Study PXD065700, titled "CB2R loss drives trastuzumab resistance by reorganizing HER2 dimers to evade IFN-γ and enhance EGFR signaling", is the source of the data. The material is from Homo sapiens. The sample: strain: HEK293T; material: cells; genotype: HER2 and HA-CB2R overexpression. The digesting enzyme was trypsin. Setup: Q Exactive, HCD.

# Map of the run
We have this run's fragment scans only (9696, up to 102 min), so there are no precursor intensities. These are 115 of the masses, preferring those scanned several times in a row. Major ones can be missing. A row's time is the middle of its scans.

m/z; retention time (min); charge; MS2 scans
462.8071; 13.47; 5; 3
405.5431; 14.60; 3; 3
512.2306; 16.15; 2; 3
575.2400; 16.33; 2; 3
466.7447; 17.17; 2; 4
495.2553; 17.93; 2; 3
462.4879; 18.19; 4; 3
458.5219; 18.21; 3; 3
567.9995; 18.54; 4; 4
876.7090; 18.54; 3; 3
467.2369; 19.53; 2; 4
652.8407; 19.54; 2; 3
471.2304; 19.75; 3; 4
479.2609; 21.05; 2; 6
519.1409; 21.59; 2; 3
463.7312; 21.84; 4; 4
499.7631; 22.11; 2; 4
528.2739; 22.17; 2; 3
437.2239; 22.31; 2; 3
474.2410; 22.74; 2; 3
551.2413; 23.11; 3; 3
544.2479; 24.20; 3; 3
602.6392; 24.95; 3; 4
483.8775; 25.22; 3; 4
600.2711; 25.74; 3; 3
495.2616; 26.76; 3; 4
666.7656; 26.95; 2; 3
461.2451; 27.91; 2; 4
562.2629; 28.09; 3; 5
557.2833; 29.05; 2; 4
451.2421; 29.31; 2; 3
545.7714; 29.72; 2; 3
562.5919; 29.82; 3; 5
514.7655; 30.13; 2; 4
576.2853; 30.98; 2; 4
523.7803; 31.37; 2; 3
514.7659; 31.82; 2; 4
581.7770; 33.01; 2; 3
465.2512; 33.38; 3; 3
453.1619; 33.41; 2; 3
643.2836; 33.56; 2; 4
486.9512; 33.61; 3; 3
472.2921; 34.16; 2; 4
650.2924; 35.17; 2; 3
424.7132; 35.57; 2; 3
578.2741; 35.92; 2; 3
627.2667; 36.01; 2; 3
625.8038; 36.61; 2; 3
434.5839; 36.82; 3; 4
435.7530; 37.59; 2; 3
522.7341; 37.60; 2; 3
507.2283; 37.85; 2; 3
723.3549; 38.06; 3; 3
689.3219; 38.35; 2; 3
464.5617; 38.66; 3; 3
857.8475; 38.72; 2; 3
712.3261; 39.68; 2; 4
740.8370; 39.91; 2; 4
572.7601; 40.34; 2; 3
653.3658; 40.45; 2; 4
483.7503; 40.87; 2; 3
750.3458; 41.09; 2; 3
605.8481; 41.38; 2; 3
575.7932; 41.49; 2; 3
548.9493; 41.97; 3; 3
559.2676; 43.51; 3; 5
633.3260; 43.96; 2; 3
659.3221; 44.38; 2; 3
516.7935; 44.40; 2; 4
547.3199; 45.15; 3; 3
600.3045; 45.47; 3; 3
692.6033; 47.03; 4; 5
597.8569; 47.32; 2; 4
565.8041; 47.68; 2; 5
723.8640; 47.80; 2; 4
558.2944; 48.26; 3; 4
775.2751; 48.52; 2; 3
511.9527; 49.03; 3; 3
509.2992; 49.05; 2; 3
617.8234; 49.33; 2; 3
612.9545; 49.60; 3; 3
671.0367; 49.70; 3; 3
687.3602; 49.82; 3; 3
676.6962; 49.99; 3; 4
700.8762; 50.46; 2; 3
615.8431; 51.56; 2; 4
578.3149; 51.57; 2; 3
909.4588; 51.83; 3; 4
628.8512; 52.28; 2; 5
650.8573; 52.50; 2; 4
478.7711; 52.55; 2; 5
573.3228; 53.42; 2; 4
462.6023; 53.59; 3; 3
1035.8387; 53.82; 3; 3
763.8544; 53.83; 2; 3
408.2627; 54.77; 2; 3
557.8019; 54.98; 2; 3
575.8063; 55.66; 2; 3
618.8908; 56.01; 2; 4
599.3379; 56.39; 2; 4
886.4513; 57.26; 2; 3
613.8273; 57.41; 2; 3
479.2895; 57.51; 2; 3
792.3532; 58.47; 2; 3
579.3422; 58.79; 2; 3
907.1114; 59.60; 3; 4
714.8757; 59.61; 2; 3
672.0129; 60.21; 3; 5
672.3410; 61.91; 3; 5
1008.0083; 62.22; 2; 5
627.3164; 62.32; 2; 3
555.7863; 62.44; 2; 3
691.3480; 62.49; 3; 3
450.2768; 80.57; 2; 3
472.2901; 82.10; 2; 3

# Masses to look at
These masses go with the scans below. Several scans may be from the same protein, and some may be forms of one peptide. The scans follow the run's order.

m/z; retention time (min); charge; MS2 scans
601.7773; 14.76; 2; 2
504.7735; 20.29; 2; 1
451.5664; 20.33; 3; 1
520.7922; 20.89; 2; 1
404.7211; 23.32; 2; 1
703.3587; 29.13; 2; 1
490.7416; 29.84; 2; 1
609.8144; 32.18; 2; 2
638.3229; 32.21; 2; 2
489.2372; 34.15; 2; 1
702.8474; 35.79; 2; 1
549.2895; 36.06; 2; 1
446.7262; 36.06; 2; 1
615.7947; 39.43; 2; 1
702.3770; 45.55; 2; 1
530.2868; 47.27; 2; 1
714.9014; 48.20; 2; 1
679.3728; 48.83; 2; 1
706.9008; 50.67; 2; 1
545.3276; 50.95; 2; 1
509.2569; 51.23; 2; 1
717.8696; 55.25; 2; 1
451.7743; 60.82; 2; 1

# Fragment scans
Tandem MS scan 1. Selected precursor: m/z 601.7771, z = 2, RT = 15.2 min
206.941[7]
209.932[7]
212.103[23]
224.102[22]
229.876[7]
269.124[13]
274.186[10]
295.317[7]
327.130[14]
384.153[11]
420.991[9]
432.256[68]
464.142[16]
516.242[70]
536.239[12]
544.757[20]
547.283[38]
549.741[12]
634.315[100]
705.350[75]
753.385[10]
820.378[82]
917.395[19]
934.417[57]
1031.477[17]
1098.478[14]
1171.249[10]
Top hit: NGPNDASDGTVR
Match probability: 0.99
Source protein: Heterogeneous nuclear ribonucleoprotein H3 (HNRNPH3, P31942)
Peak annotations:
m/z 212.103: int(PN)
m/z 269.124: b(3)+
m/z 274.186: y(2)+
m/z 327.130: int(PND)
m/z 384.153: int(GPND)
m/z 432.256: y(4)+
m/z 516.242: y(10)++
m/z 536.239: y(11)-NH3++
m/z 544.757: y(11)++
m/z 547.283: y(5)+
m/z 634.315: y(6)+
m/z 705.350: y(7)+
m/z 820.378: y(8)+
m/z 917.395: y(9)-NH3+
m/z 934.417: y(9)+
m/z 1031.477: y(10)+

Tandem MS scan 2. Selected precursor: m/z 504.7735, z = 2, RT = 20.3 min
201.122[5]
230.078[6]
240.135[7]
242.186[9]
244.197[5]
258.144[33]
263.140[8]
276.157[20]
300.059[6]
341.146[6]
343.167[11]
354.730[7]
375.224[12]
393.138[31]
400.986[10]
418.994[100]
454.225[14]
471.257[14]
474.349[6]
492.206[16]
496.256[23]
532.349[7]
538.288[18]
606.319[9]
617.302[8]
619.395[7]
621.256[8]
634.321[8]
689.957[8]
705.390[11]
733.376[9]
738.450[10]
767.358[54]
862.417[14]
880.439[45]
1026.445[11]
Top hit: KINDYVEK
Match probability: 0.99
Source protein: Alpha-1-antiproteinase (SERPINA1, P34955, Bos taurus), a common contaminant
Peak annotations:
m/z 230.078: int(ND)
m/z 242.186: b(2)+
m/z 258.144: y(2)-H2O+
m/z 263.140: int(YV)
m/z 276.157: y(2)+
m/z 375.224: y(3)+
m/z 393.138: int(NDY)
m/z 454.225: b(4)-NH3+
m/z 471.257: b(4)+
m/z 492.206: int(NDYV)
m/z 496.256: precursor-NH3++
m/z 538.288: y(4)+
m/z 617.302: b(5)-NH3+
m/z 634.321: b(5)+
m/z 767.358: y(6)+
m/z 880.439: y(7)+

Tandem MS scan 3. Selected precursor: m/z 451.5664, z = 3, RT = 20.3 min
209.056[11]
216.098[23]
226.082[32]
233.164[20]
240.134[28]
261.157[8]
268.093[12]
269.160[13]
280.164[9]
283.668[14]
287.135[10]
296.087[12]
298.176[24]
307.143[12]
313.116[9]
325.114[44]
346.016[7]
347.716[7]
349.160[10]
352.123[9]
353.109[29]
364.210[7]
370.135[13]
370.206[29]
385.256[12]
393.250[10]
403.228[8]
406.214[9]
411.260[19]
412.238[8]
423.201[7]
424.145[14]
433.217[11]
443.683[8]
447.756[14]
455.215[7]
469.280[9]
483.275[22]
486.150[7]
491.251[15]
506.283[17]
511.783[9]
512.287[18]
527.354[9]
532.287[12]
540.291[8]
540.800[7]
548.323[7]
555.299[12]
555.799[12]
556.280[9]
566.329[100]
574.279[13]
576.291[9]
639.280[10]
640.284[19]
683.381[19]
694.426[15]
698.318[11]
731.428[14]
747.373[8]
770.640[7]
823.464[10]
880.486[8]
Top hit: ENSGAAEKPVTIH
Match probability: 0.99
Source protein: Insulin-like growth factor 2 mRNA-binding protein 2 (IGF2BP2, Q9Y6M1)
Peak annotations:
m/z 216.098: a(2)+
m/z 226.082: b(2)-H2O+
m/z 269.160: y(2)+
m/z 280.164: int(PVT-H2O)
m/z 283.668: y(5)++
m/z 287.135: int(SGAA)
m/z 298.176: int(PVT)
m/z 313.116: b(3)-H2O+
m/z 347.716: y(6)++
m/z 370.135: b(4)-H2O+
m/z 370.206: y(3)+
m/z 403.228: y(7)-H2O++
m/z 411.260: int(PVTI)
m/z 412.238: y(7)++
m/z 447.756: y(8)++
m/z 469.280: y(4)+
m/z 483.275: y(9)++
m/z 511.783: y(10)++
m/z 548.323: y(5)-H2O+
m/z 555.299: y(11)++
m/z 555.799: y(11)++ 13C
m/z 566.329: y(5)+
m/z 694.426: y(6)+
m/z 823.464: y(7)+

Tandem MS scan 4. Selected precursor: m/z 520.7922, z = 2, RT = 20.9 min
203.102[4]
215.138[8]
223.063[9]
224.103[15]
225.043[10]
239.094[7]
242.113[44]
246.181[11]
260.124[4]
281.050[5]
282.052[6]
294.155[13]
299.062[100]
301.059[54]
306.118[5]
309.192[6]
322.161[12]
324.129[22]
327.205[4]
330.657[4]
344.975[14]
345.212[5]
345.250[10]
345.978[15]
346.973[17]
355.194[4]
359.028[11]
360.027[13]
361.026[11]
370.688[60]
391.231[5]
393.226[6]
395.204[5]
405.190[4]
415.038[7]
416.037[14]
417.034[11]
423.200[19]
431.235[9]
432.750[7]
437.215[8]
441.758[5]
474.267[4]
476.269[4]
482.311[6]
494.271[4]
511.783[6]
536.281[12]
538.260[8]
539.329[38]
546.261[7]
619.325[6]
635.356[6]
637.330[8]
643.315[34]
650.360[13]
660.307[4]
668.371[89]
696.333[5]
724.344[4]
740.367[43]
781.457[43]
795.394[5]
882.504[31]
Top hit: GTTIEGHVVK
Match probability: 0.99
Source protein: Nucleolysin TIAR (TIAL1, Q01085) (or a close relative)
Peak annotations:
m/z 242.113: b(3)-H2O+
m/z 246.181: y(2)+
m/z 260.124: b(3)+
m/z 294.155: int(GHV)
m/z 306.118: int(EGH-H2O)
m/z 324.129: int(EGH)
m/z 345.250: y(3)+
m/z 355.194: b(4)-H2O+
m/z 391.231: y(7)++
m/z 393.226: int(GHVV)
m/z 423.200: int(EGHV)
m/z 432.750: y(8)-H2O++
m/z 437.215: int(IEGH)
m/z 441.758: y(8)++
m/z 482.311: y(4)+
m/z 511.783: precursor-H2O++
m/z 539.329: y(5)+
m/z 650.360: y(6)-H2O+
m/z 668.371: y(6)+
m/z 696.333: b(7)+
m/z 781.457: y(7)+
m/z 795.394: b(8)+
m/z 882.504: y(8)+

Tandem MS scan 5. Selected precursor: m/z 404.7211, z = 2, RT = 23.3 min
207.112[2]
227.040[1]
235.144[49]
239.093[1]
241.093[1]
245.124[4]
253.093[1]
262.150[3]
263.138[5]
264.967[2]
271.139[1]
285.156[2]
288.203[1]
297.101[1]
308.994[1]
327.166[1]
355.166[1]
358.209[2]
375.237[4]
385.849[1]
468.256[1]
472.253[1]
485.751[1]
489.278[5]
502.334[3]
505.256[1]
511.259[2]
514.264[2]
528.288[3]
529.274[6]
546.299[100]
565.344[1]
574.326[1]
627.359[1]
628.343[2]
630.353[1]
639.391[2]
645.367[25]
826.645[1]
Top hit: YVGNLSR
Match probability: 0.99
Source protein: Nucleolysin TIAR (TIAL1, Q01085) (or a close relative)
Peak annotations:
m/z 235.144: a(2)+
m/z 245.124: b(2)-H2O+
m/z 262.150: y(2)+
m/z 263.138: b(2)+
m/z 271.139: int(VGN)
m/z 285.156: int(GNL)
m/z 358.209: y(3)-NH3+
m/z 375.237: y(3)+
m/z 472.253: y(4)-NH3+
m/z 489.278: y(4)+
m/z 528.288: y(5)-H2O+
m/z 529.274: b(5)-H2O+
m/z 546.299: y(5)+
m/z 627.359: y(6)-H2O+
m/z 628.343: y(6)-NH3+
m/z 645.367: y(6)+

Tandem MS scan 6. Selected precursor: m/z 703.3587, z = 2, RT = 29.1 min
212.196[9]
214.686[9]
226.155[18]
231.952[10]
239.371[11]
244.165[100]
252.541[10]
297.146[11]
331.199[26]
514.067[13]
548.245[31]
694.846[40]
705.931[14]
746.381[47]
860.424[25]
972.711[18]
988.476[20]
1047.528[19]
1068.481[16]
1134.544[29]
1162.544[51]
Top hit: RFEDVVNQSSPK
Match probability: 0.99
Source protein: Nucleolysin TIAR (TIAL1, Q01085)
Peak annotations:
m/z 226.155: y(2)-H2O+
m/z 244.165: y(2)+
m/z 331.199: y(3)+
m/z 548.245: b(4)+
m/z 694.846: precursor-NH3++
m/z 746.381: b(6)+
m/z 860.424: b(7)+
m/z 988.476: b(8)+
m/z 1134.544: a(10)+
m/z 1162.544: b(10)+

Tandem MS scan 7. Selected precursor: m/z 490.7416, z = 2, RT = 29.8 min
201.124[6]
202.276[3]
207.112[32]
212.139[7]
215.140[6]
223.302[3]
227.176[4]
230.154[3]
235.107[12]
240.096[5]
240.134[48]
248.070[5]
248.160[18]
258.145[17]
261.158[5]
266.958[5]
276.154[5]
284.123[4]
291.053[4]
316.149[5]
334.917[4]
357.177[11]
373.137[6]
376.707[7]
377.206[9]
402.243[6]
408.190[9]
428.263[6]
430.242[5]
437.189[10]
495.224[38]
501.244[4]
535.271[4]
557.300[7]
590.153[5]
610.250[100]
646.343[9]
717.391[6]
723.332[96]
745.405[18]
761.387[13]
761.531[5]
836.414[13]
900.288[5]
Top hit: GSLLDSC(cam)TK
Match probability: 0.99
Source protein: T-complex protein 1 subunit delta (CCT4, P50991)
Peak annotations:
m/z 201.124: int(SL)
m/z 227.176: int(LL)
m/z 240.134: b(3)-H2O+
m/z 248.070: int(SC(cam))
m/z 248.160: y(2)+
m/z 258.145: b(3)+
m/z 316.149: int(LDS)
m/z 408.190: y(3)+
m/z 495.224: y(4)+
m/z 610.250: y(5)+
m/z 723.332: y(6)+
m/z 836.414: y(7)+

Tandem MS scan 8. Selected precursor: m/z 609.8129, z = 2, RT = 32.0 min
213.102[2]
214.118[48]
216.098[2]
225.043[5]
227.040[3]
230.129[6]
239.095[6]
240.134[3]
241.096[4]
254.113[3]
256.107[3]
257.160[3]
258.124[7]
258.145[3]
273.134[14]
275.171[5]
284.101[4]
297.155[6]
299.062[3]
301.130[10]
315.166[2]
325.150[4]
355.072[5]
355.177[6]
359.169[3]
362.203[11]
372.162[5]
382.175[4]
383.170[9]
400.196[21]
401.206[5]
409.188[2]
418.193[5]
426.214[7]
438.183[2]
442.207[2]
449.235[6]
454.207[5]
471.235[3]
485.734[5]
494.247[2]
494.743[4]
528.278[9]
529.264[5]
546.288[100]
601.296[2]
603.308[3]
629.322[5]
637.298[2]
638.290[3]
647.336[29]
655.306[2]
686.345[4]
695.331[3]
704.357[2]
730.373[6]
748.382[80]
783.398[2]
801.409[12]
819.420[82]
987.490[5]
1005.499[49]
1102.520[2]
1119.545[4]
Top hit: VNWATTPSSQK
Match probability: 0.99
Source protein: Nucleolysin TIAR (TIAL1, Q01085) (or a close relative)
Peak annotations:
m/z 214.118: b(2)+
m/z 216.098: int(SQ)
m/z 230.129: int(WA-CO)
m/z 257.160: y(2)-H2O+
m/z 258.124: int(WA)
m/z 258.145: y(2)-NH3+
m/z 273.134: int(NW-CO)
m/z 275.171: y(2)+
m/z 301.130: int(NW)
m/z 315.166: y(6)-H2O++
m/z 359.169: int(WAT)
m/z 362.203: y(3)+
m/z 383.170: b(3)-NH3+
m/z 400.196: b(3)+
m/z 401.206: y(8)-H2O++
m/z 449.235: y(4)+
m/z 454.207: b(4)-NH3+
m/z 471.235: b(4)+
m/z 494.247: y(9)-H2O++
m/z 494.743: y(9)-NH3++
m/z 528.278: y(5)-H2O+
m/z 529.264: y(5)-NH3+
m/z 546.288: y(5)+
m/z 601.296: precursor-NH3++
m/z 629.322: y(6)-H2O+
m/z 647.336: y(6)+
m/z 730.373: y(7)-H2O+
m/z 748.382: y(7)+
m/z 801.409: y(8)-H2O+
m/z 819.420: y(8)+
m/z 987.490: y(9)-H2O+
m/z 1005.499: y(9)+
m/z 1102.520: y(10)-NH3+
m/z 1119.545: y(10)+

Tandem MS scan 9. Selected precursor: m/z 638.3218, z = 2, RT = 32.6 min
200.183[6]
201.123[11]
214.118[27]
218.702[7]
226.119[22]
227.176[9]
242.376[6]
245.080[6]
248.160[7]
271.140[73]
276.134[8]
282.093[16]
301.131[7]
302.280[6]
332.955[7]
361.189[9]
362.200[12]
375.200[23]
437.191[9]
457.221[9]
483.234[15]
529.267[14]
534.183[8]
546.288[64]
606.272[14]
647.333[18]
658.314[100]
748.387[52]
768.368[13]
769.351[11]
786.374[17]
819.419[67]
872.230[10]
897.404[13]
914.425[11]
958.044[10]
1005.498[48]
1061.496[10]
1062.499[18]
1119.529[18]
Compared with scan 8, this peptide measures about 57.02 Da heavier. Recurring here: scan 8's y(3)+, y(5)+, y(6)+, y(7)+, y(8)+, y(9)+ and y(10)+. Shifted by that mass: scan 8's b(2)+ to 271.140, b(3)+ to 457.221.
Top hit: (cam)-VNWATTPSSQK
Match probability: 0.85
Source protein: Nucleolysin TIAR (TIAL1, Q01085) (or a close relative)
Peak annotations:
m/z 271.140: b(2)+
m/z 301.131: int(NW)
m/z 362.200: y(3)+
m/z 457.221: b(3)+
m/z 529.267: y(5)-NH3+
m/z 546.288: y(5)+
m/z 647.333: y(6)+
m/z 748.387: y(7)+
m/z 819.419: y(8)+
m/z 897.404: b(8)-NH3+
m/z 914.425: b(8)+
m/z 1005.498: y(9)+
m/z 1119.529: y(10)+

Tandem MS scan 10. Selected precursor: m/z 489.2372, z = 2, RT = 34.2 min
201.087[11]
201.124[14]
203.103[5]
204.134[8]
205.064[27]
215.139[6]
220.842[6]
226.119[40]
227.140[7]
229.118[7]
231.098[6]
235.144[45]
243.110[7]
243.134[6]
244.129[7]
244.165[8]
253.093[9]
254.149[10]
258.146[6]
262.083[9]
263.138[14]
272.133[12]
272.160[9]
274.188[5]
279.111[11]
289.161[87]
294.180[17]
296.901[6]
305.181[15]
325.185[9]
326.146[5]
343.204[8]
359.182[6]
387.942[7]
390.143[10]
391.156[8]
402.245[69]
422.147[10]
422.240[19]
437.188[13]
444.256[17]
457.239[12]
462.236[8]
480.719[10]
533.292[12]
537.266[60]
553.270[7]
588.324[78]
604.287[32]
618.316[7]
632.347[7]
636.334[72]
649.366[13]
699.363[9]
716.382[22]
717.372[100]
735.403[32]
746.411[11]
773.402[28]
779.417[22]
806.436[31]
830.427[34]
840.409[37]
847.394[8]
Top hit: M(ox)GGQWLGGR
Match probability: 0.99
Source protein: Nucleolysin TIAR (TIAL1, Q01085) (or a close relative)
Peak annotations:
m/z 205.064: b(2)+
m/z 243.110: int(GGQ)
m/z 262.083: b(3)+
m/z 272.133: y(3)-NH3+
m/z 289.161: y(3)+
m/z 326.146: b(4)-CH4SO+
m/z 390.143: b(4)+
m/z 402.245: y(4)+
m/z 480.719: precursor-NH3++
m/z 588.324: y(5)+
m/z 699.363: y(6)-NH3+
m/z 716.382: y(6)+
m/z 773.402: y(7)+
m/z 830.427: y(8)+

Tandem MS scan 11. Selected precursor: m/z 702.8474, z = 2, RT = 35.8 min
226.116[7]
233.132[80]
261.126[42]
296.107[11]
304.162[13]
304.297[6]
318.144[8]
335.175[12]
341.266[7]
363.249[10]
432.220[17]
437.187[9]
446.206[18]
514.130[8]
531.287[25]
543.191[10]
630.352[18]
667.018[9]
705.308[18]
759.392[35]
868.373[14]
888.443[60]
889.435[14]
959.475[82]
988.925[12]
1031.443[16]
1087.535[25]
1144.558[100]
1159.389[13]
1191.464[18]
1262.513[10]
Top hit: M(ox)LGQAEEVVQER
Match probability: 0.99
Source protein: T-complex protein 1 subunit alpha (TCP1, P17987)
Peak annotations:
m/z 233.132: a(2)+
m/z 261.126: b(2)+
m/z 304.162: y(2)+
m/z 318.144: b(3)+
m/z 432.220: y(3)+
m/z 446.206: b(4)+
m/z 531.287: y(4)+
m/z 630.352: y(5)+
m/z 759.392: y(6)+
m/z 888.443: y(7)+
m/z 959.475: y(8)+
m/z 1087.535: y(9)+
m/z 1144.558: y(10)+

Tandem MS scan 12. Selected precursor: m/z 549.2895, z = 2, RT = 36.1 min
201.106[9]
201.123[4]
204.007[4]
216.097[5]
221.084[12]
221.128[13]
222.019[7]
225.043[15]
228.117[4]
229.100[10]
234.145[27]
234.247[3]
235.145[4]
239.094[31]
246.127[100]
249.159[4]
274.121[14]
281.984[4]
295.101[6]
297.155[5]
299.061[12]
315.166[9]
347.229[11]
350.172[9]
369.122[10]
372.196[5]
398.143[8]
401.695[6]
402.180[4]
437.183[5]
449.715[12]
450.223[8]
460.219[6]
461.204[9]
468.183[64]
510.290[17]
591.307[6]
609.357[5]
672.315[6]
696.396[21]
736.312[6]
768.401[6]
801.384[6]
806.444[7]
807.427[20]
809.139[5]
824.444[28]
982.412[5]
Top hit: C(cam)IQSVYISK
Match probability: 0.99
Source protein: X-ray repair cross-complementing protein 6 (XRCC6, P12956)
Peak annotations:
m/z 201.123: int(IS)
m/z 216.097: int(QS)
m/z 234.145: y(2)+
m/z 246.127: a(2)+
m/z 274.121: b(2)+
m/z 297.155: int(QSV-H2O)
m/z 315.166: int(QSV)
m/z 347.229: y(3)+
m/z 350.172: int(SVY)
m/z 402.180: b(3)+
m/z 510.290: y(4)+
m/z 609.357: y(5)+
m/z 696.396: y(6)+
m/z 806.444: y(7)-H2O+
m/z 807.427: y(7)-NH3+
m/z 824.444: y(7)+

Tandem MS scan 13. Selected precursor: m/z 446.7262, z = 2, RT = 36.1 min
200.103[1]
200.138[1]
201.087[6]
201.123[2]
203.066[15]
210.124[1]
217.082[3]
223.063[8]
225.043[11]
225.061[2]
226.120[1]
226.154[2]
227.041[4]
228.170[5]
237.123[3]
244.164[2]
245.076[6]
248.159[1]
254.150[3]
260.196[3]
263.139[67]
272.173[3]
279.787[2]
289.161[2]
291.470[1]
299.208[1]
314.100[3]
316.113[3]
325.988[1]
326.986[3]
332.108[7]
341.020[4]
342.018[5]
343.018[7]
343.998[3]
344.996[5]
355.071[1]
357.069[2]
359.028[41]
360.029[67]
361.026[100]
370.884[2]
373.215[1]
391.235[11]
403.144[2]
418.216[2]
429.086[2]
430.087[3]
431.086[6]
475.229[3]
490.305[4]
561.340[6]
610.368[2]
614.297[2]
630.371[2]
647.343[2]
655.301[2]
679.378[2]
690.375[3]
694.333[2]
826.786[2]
Top hit: SDEAVKPF
Match probability: 0.98
Source protein: Fatty acid synthase (FASN, P49327)
Peak annotations:
m/z 203.066: b(2)+
m/z 263.139: y(2)+
m/z 299.208: int(AVK)
m/z 314.100: b(3)-H2O+
m/z 316.113: int(DEA)
m/z 332.108: b(3)+
m/z 391.235: y(3)+
m/z 403.144: b(4)+
m/z 490.305: y(4)+
m/z 561.340: y(5)+
m/z 690.375: y(6)+

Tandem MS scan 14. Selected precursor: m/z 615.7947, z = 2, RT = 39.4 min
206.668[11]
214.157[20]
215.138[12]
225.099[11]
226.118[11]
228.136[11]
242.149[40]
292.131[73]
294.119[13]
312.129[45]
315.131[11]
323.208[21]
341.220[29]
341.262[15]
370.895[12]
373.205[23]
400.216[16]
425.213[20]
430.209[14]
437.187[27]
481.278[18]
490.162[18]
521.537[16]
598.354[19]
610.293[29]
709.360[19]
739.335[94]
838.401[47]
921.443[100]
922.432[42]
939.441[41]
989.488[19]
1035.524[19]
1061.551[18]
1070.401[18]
Top hit: SSHLGQEVTLC(cam)
Match probability: 0.99
Source protein: Aspartate--tRNA ligase, mitochondrial (DARS2, Q6PI48)
Peak annotations:
m/z 215.138: int(TL)
m/z 225.099: int(SH)
m/z 292.131: y(2)+
m/z 294.119: b(3)-H2O+
m/z 312.129: b(3)+
m/z 315.131: int(GQE)
m/z 425.213: b(4)+
m/z 610.293: b(6)+
m/z 739.335: b(7)+
m/z 838.401: b(8)+
m/z 921.443: b(9)-H2O+
m/z 939.441: b(9)+

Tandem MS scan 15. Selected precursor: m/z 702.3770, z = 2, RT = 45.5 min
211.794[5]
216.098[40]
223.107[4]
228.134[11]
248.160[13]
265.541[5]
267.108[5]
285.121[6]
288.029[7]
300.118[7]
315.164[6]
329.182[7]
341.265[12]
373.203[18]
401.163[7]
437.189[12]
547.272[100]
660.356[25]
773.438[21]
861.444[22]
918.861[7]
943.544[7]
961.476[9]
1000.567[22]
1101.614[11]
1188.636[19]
Top hit: NTSTGGLLLPSDTK
Match probability: 0.99
Source protein: X-ray repair cross-complementing protein 6 (XRCC6, P12956)
Peak annotations:
m/z 216.098: b(2)+
m/z 228.134: int(GGL)
m/z 248.160: y(2)+
m/z 285.121: b(3)-H2O+
m/z 300.118: int(PSD)
m/z 329.182: int(TGGL)
m/z 401.163: int(PSDT)
m/z 547.272: y(5)+
m/z 660.356: y(6)+
m/z 773.438: y(7)+
m/z 943.544: y(9)+
m/z 1000.567: y(10)+
m/z 1101.614: y(11)+
m/z 1188.636: y(12)+

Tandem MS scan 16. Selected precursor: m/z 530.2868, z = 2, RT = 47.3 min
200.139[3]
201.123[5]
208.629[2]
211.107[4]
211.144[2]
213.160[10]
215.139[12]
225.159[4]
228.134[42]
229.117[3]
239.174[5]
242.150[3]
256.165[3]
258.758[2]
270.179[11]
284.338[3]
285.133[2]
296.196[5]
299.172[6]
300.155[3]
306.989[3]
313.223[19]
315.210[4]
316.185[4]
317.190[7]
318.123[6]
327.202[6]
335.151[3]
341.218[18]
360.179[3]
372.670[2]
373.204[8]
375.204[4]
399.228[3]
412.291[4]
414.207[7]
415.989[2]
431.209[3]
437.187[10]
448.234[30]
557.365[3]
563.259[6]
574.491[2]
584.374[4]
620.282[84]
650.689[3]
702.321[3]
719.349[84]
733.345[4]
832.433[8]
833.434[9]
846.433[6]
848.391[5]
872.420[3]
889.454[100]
Top hit: AVGLVGDLC(cam)R
Match probability: 0.99
Source protein: Importin subunit beta-1 (KPNB1, Q14974)
Peak annotations:
m/z 200.139: a(3)+
m/z 201.123: int(DL-CO)
m/z 213.160: int(LV)
m/z 228.134: b(3)+
m/z 229.117: int(DL)
m/z 270.179: int(VGL)
m/z 313.223: a(4)+
m/z 318.123: y(2)-NH3+
m/z 327.202: int(GLVG)
m/z 335.151: y(2)+
m/z 341.218: b(4)+
m/z 360.179: y(6)++
m/z 431.209: y(3)-NH3+
m/z 448.234: y(3)+
m/z 563.259: y(4)+
m/z 620.282: y(5)+
m/z 702.321: y(6)-NH3+
m/z 719.349: y(6)+
m/z 832.433: y(7)+
m/z 889.454: y(8)+

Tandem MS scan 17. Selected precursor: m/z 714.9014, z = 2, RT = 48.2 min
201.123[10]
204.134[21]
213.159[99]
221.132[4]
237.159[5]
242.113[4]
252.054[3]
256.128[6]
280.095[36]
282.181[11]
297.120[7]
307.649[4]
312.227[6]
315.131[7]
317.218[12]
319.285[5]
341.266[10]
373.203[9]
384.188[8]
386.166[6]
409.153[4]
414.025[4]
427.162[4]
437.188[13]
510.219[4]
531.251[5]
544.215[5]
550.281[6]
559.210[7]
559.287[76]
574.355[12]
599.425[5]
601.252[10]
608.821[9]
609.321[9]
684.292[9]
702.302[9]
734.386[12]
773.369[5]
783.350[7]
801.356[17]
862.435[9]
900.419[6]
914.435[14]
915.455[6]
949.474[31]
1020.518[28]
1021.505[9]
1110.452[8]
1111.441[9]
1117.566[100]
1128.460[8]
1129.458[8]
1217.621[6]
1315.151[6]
Top hit: LVVPASQC(cam)GSLIGK
Match probability: 0.99
Source protein: Poly(rC)-binding protein 2 (PCBP2, Q15366) (or a close relative)
Peak annotations:
m/z 201.123: int(SL)
m/z 204.134: y(2)+
m/z 213.159: b(2)+
m/z 256.128: int(PAS)
m/z 312.227: b(3)+
m/z 317.218: y(3)+
m/z 384.188: int(PASQ)
m/z 544.215: int(PASQC(cam))
m/z 550.281: y(11)-H2O++
m/z 559.287: y(11)++
m/z 574.355: y(6)+
m/z 608.821: y(12)++
m/z 609.321: y(12)++ 13C
m/z 734.386: y(7)+
m/z 949.474: y(9)+
m/z 1020.518: y(10)+
m/z 1117.566: y(11)+

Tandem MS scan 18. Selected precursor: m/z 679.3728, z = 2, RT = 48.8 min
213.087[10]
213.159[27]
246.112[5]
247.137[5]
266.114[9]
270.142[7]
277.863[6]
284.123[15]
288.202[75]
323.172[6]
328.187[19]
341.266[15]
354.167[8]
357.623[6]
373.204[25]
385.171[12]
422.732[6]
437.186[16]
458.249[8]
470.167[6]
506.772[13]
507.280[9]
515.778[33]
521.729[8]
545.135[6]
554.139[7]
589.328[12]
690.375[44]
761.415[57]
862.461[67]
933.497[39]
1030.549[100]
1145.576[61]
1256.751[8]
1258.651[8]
Top hit: VIDPATATSVDLR
Match probability: 0.99
Source protein: T-complex protein 1 subunit delta (CCT4, P50991)
Peak annotations:
m/z 213.087: int(DP)
m/z 213.159: b(2)+
m/z 270.142: int(PAT)
m/z 284.123: int(DPA)
m/z 288.202: y(2)+
m/z 328.187: b(3)+
m/z 385.171: int(DPAT)
m/z 422.732: y(8)-H2O++
m/z 458.249: y(9)-H2O++
m/z 506.772: y(10)-H2O++
m/z 515.778: y(10)++
m/z 589.328: y(5)+
m/z 690.375: y(6)+
m/z 761.415: y(7)+
m/z 862.461: y(8)+
m/z 933.497: y(9)+
m/z 1030.549: y(10)+
m/z 1145.576: y(11)+
m/z 1258.651: y(12)+

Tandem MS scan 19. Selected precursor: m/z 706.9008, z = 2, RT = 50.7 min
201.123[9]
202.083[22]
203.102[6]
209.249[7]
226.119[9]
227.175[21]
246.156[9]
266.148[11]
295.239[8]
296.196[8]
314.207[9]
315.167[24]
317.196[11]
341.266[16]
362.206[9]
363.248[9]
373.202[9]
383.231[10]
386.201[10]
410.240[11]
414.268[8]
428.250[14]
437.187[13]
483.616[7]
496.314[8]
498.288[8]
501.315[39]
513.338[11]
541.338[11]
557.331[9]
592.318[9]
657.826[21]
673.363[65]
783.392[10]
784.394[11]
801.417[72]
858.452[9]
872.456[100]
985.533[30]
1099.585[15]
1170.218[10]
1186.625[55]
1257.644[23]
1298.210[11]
Top hit: LLSNLAQGDALAAR
Match probability: 0.99
Source protein: AT-rich interactive domain-containing protein 1B (ARID1B, Q8NFD5)
Peak annotations:
m/z 201.123: int(LS)
m/z 202.083: int(SN)
m/z 227.175: b(2)+
m/z 246.156: y(2)+
m/z 296.196: b(3)-H2O+
m/z 314.207: b(3)+
m/z 315.167: int(LSN)
m/z 317.196: y(3)+
m/z 386.201: int(SNLA)
m/z 410.240: b(4)-H2O+
m/z 428.250: b(4)+
m/z 501.315: y(5)+
m/z 513.338: a(5)+
m/z 541.338: b(5)+
m/z 673.363: y(7)+
m/z 784.394: y(8)-NH3+
m/z 801.417: y(8)+
m/z 872.456: y(9)+
m/z 985.533: y(10)+
m/z 1099.585: y(11)+
m/z 1186.625: y(12)+

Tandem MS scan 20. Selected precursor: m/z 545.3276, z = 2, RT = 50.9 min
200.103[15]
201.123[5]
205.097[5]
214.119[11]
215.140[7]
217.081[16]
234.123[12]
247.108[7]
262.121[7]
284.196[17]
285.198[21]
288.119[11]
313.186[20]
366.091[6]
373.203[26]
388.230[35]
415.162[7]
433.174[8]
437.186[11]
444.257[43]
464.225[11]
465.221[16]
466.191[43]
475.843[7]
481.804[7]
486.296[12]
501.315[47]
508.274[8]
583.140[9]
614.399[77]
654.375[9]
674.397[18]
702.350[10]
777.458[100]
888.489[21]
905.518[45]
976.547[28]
Top hit: LAQYLINVR
Match probability: 0.99
Source protein: Poly(rC)-binding protein 2 (PCBP2, Q15366)
Peak annotations:
m/z 200.103: int(AQ)
m/z 214.119: int(NV)
m/z 313.186: b(3)+
m/z 388.230: y(3)+
m/z 501.315: y(4)+
m/z 614.399: y(5)+
m/z 777.458: y(6)+
m/z 888.489: y(7)-NH3+
m/z 905.518: y(7)+
m/z 976.547: y(8)+

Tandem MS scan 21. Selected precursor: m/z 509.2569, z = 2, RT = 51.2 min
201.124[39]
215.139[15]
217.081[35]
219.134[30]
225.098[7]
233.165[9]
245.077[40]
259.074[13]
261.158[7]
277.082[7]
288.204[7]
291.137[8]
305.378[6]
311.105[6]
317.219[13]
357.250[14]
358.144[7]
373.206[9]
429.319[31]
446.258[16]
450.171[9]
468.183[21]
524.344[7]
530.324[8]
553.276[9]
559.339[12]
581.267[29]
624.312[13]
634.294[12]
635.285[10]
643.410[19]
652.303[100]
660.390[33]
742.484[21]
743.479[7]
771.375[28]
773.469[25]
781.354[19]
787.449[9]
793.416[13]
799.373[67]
Top hit: HSQDLAFLS
Match probability: 0.99
Source protein: Fatty acid synthase (FASN, P49327)
Peak annotations:
m/z 201.124: y(2)-H2O+
m/z 219.134: y(2)+
m/z 225.098: b(2)+
m/z 233.165: int(FL-CO)
m/z 261.158: int(FL)
m/z 291.137: b(5)++
m/z 450.171: b(4)-H2O+
m/z 468.183: b(4)+
m/z 553.276: a(5)+
m/z 581.267: b(5)+
m/z 624.312: a(6)+
m/z 634.294: b(6)-H2O+
m/z 652.303: b(6)+
m/z 771.375: a(7)+
m/z 781.354: b(7)-H2O+
m/z 799.373: b(7)+

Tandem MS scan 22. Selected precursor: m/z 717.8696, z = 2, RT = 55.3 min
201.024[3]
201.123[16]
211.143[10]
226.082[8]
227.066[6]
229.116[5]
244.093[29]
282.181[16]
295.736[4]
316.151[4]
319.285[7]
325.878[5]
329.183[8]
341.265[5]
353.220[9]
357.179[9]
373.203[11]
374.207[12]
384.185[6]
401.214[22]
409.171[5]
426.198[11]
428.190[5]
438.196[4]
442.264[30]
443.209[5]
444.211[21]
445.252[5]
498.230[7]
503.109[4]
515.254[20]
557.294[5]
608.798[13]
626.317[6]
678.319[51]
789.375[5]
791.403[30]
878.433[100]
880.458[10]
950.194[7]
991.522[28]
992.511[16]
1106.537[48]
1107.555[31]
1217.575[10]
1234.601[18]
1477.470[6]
Top hit: SLQDLSIYNPER
Match probability: 0.99
Source protein: Insulin-like growth factor 2 mRNA-binding protein 2 (IGF2BP2, Q9Y6M1)
Peak annotations:
m/z 201.123: b(2)+
m/z 229.116: int(DL)
m/z 244.093: int(QD)
m/z 316.151: int(DLS)
m/z 329.183: b(3)+
m/z 357.179: int(LQD)
m/z 384.185: y(3)-NH3+
m/z 401.214: y(3)+
m/z 426.198: b(4)-H2O+
m/z 444.211: b(4)+
m/z 498.230: y(4)-NH3+
m/z 515.254: y(4)+
m/z 557.294: b(5)+
m/z 608.798: y(10)-H2O++
m/z 626.317: b(6)-H2O+
m/z 678.319: y(5)+
m/z 791.403: y(6)+
m/z 878.433: y(7)+
m/z 991.522: y(8)+
m/z 1106.537: y(9)+
m/z 1217.575: y(10)-NH3+
m/z 1234.601: y(10)+

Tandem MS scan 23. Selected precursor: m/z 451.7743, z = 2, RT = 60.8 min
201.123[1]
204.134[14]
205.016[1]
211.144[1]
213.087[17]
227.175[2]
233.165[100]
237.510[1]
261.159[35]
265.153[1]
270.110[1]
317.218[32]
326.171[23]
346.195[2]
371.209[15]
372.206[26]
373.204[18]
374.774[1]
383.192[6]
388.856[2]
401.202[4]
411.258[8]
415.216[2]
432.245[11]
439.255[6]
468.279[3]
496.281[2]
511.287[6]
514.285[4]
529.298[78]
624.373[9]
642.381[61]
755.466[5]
Top hit: FILPDLGK
Match probability: 0.99
Source protein: Alpha-1-antiproteinase (SERPINA1, P34955, Bos taurus), a common contaminant
Peak annotations:
m/z 204.134: y(2)+
m/z 211.144: int(LP)
m/z 213.087: int(PD)
m/z 227.175: int(IL)
m/z 233.165: a(2)+
m/z 261.159: b(2)+
m/z 265.153: y(5)++
m/z 317.218: y(3)+
m/z 326.171: int(LPD)
m/z 383.192: int(PDLG)
m/z 415.216: y(4)-NH3+
m/z 432.245: y(4)+
m/z 439.255: int(ILPD)
m/z 511.287: y(5)-H2O+
m/z 529.298: y(5)+
m/z 624.373: y(6)-H2O+
m/z 642.381: y(6)+
m/z 755.466: y(7)+

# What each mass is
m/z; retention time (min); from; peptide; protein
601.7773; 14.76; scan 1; NGPNDASDGTVR; HNRNPH3
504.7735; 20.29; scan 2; KINDYVEK; SERPINA1 of Bos taurus, a contaminant
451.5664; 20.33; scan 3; ENSGAAEKPVTIH; IGF2BP2
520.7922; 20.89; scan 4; GTTIEGHVVK; TIAL1 (or a close relative)
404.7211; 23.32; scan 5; YVGNLSR; TIAL1 (or a close relative)
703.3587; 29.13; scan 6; RFEDVVNQSSPK; TIAL1
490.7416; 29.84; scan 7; GSLLDSC(cam)TK; CCT4
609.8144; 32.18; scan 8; VNWATTPSSQK; TIAL1 (or a close relative)
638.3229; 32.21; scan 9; (cam)-VNWATTPSSQK; TIAL1 (or a close relative)
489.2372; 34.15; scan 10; M(ox)GGQWLGGR; TIAL1 (or a close relative)
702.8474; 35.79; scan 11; M(ox)LGQAEEVVQER; TCP1
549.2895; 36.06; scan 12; C(cam)IQSVYISK; XRCC6
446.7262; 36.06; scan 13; SDEAVKPF; FASN
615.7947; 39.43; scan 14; SSHLGQEVTLC(cam); DARS2
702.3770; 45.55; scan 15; NTSTGGLLLPSDTK; XRCC6
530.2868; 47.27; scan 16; AVGLVGDLC(cam)R; KPNB1
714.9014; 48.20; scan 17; LVVPASQC(cam)GSLIGK; PCBP2 (or a close relative)
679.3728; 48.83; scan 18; VIDPATATSVDLR; CCT4
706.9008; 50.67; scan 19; LLSNLAQGDALAAR; ARID1B
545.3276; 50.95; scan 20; LAQYLINVR; PCBP2
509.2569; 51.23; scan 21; HSQDLAFLS; FASN
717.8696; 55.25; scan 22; SLQDLSIYNPER; IGF2BP2
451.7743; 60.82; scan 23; FILPDLGK; SERPINA1 of Bos taurus, a contaminant

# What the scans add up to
- Scans 2 and 23: 2 peptides of Alpha-1-antiproteinase (SERPINA1, P34955, Bos taurus), a common contaminant. These scans cover residues 178-185 and 274-281 of its 416 residues.
- Scans 3 and 22: 2 peptides of Insulin-like growth factor 2 mRNA-binding protein 2 (IGF2BP2, Q9Y6M1). These scans cover residues 233-245 and 312-323 of its 599 residues.
- Scans 4, 5, 6, 8, 9 and 10: 5 peptides of Nucleolysin TIAR (TIAL1, Q01085). These scans cover residues 12-18, 80-90, 158-166, 192-203 and 262-271 of its 375 residues. 4 of the peptides could also come from a close relative.
- Scans 7 and 18: 2 peptides of T-complex protein 1 subunit delta (CCT4, P50991). These scans cover residues 114-122 and 194-206 of its 539 residues.
- Scans 12 and 15: 2 peptides of X-ray repair cross-complementing protein 6 (XRCC6, P12956). These scans cover residues 66-74 and 304-317 of its 609 residues.
- Scans 13 and 21: 2 peptides of Fatty acid synthase (FASN, P49327). These scans cover residues 444-452 and 523-530 of its 2511 residues.
- Scans 17 and 20: 2 peptides of Poly(rC)-binding protein 2 (PCBP2, Q15366). These scans cover residues 102-115 and 346-354 of its 365 residues. 1 of the peptides could also come from a close relative.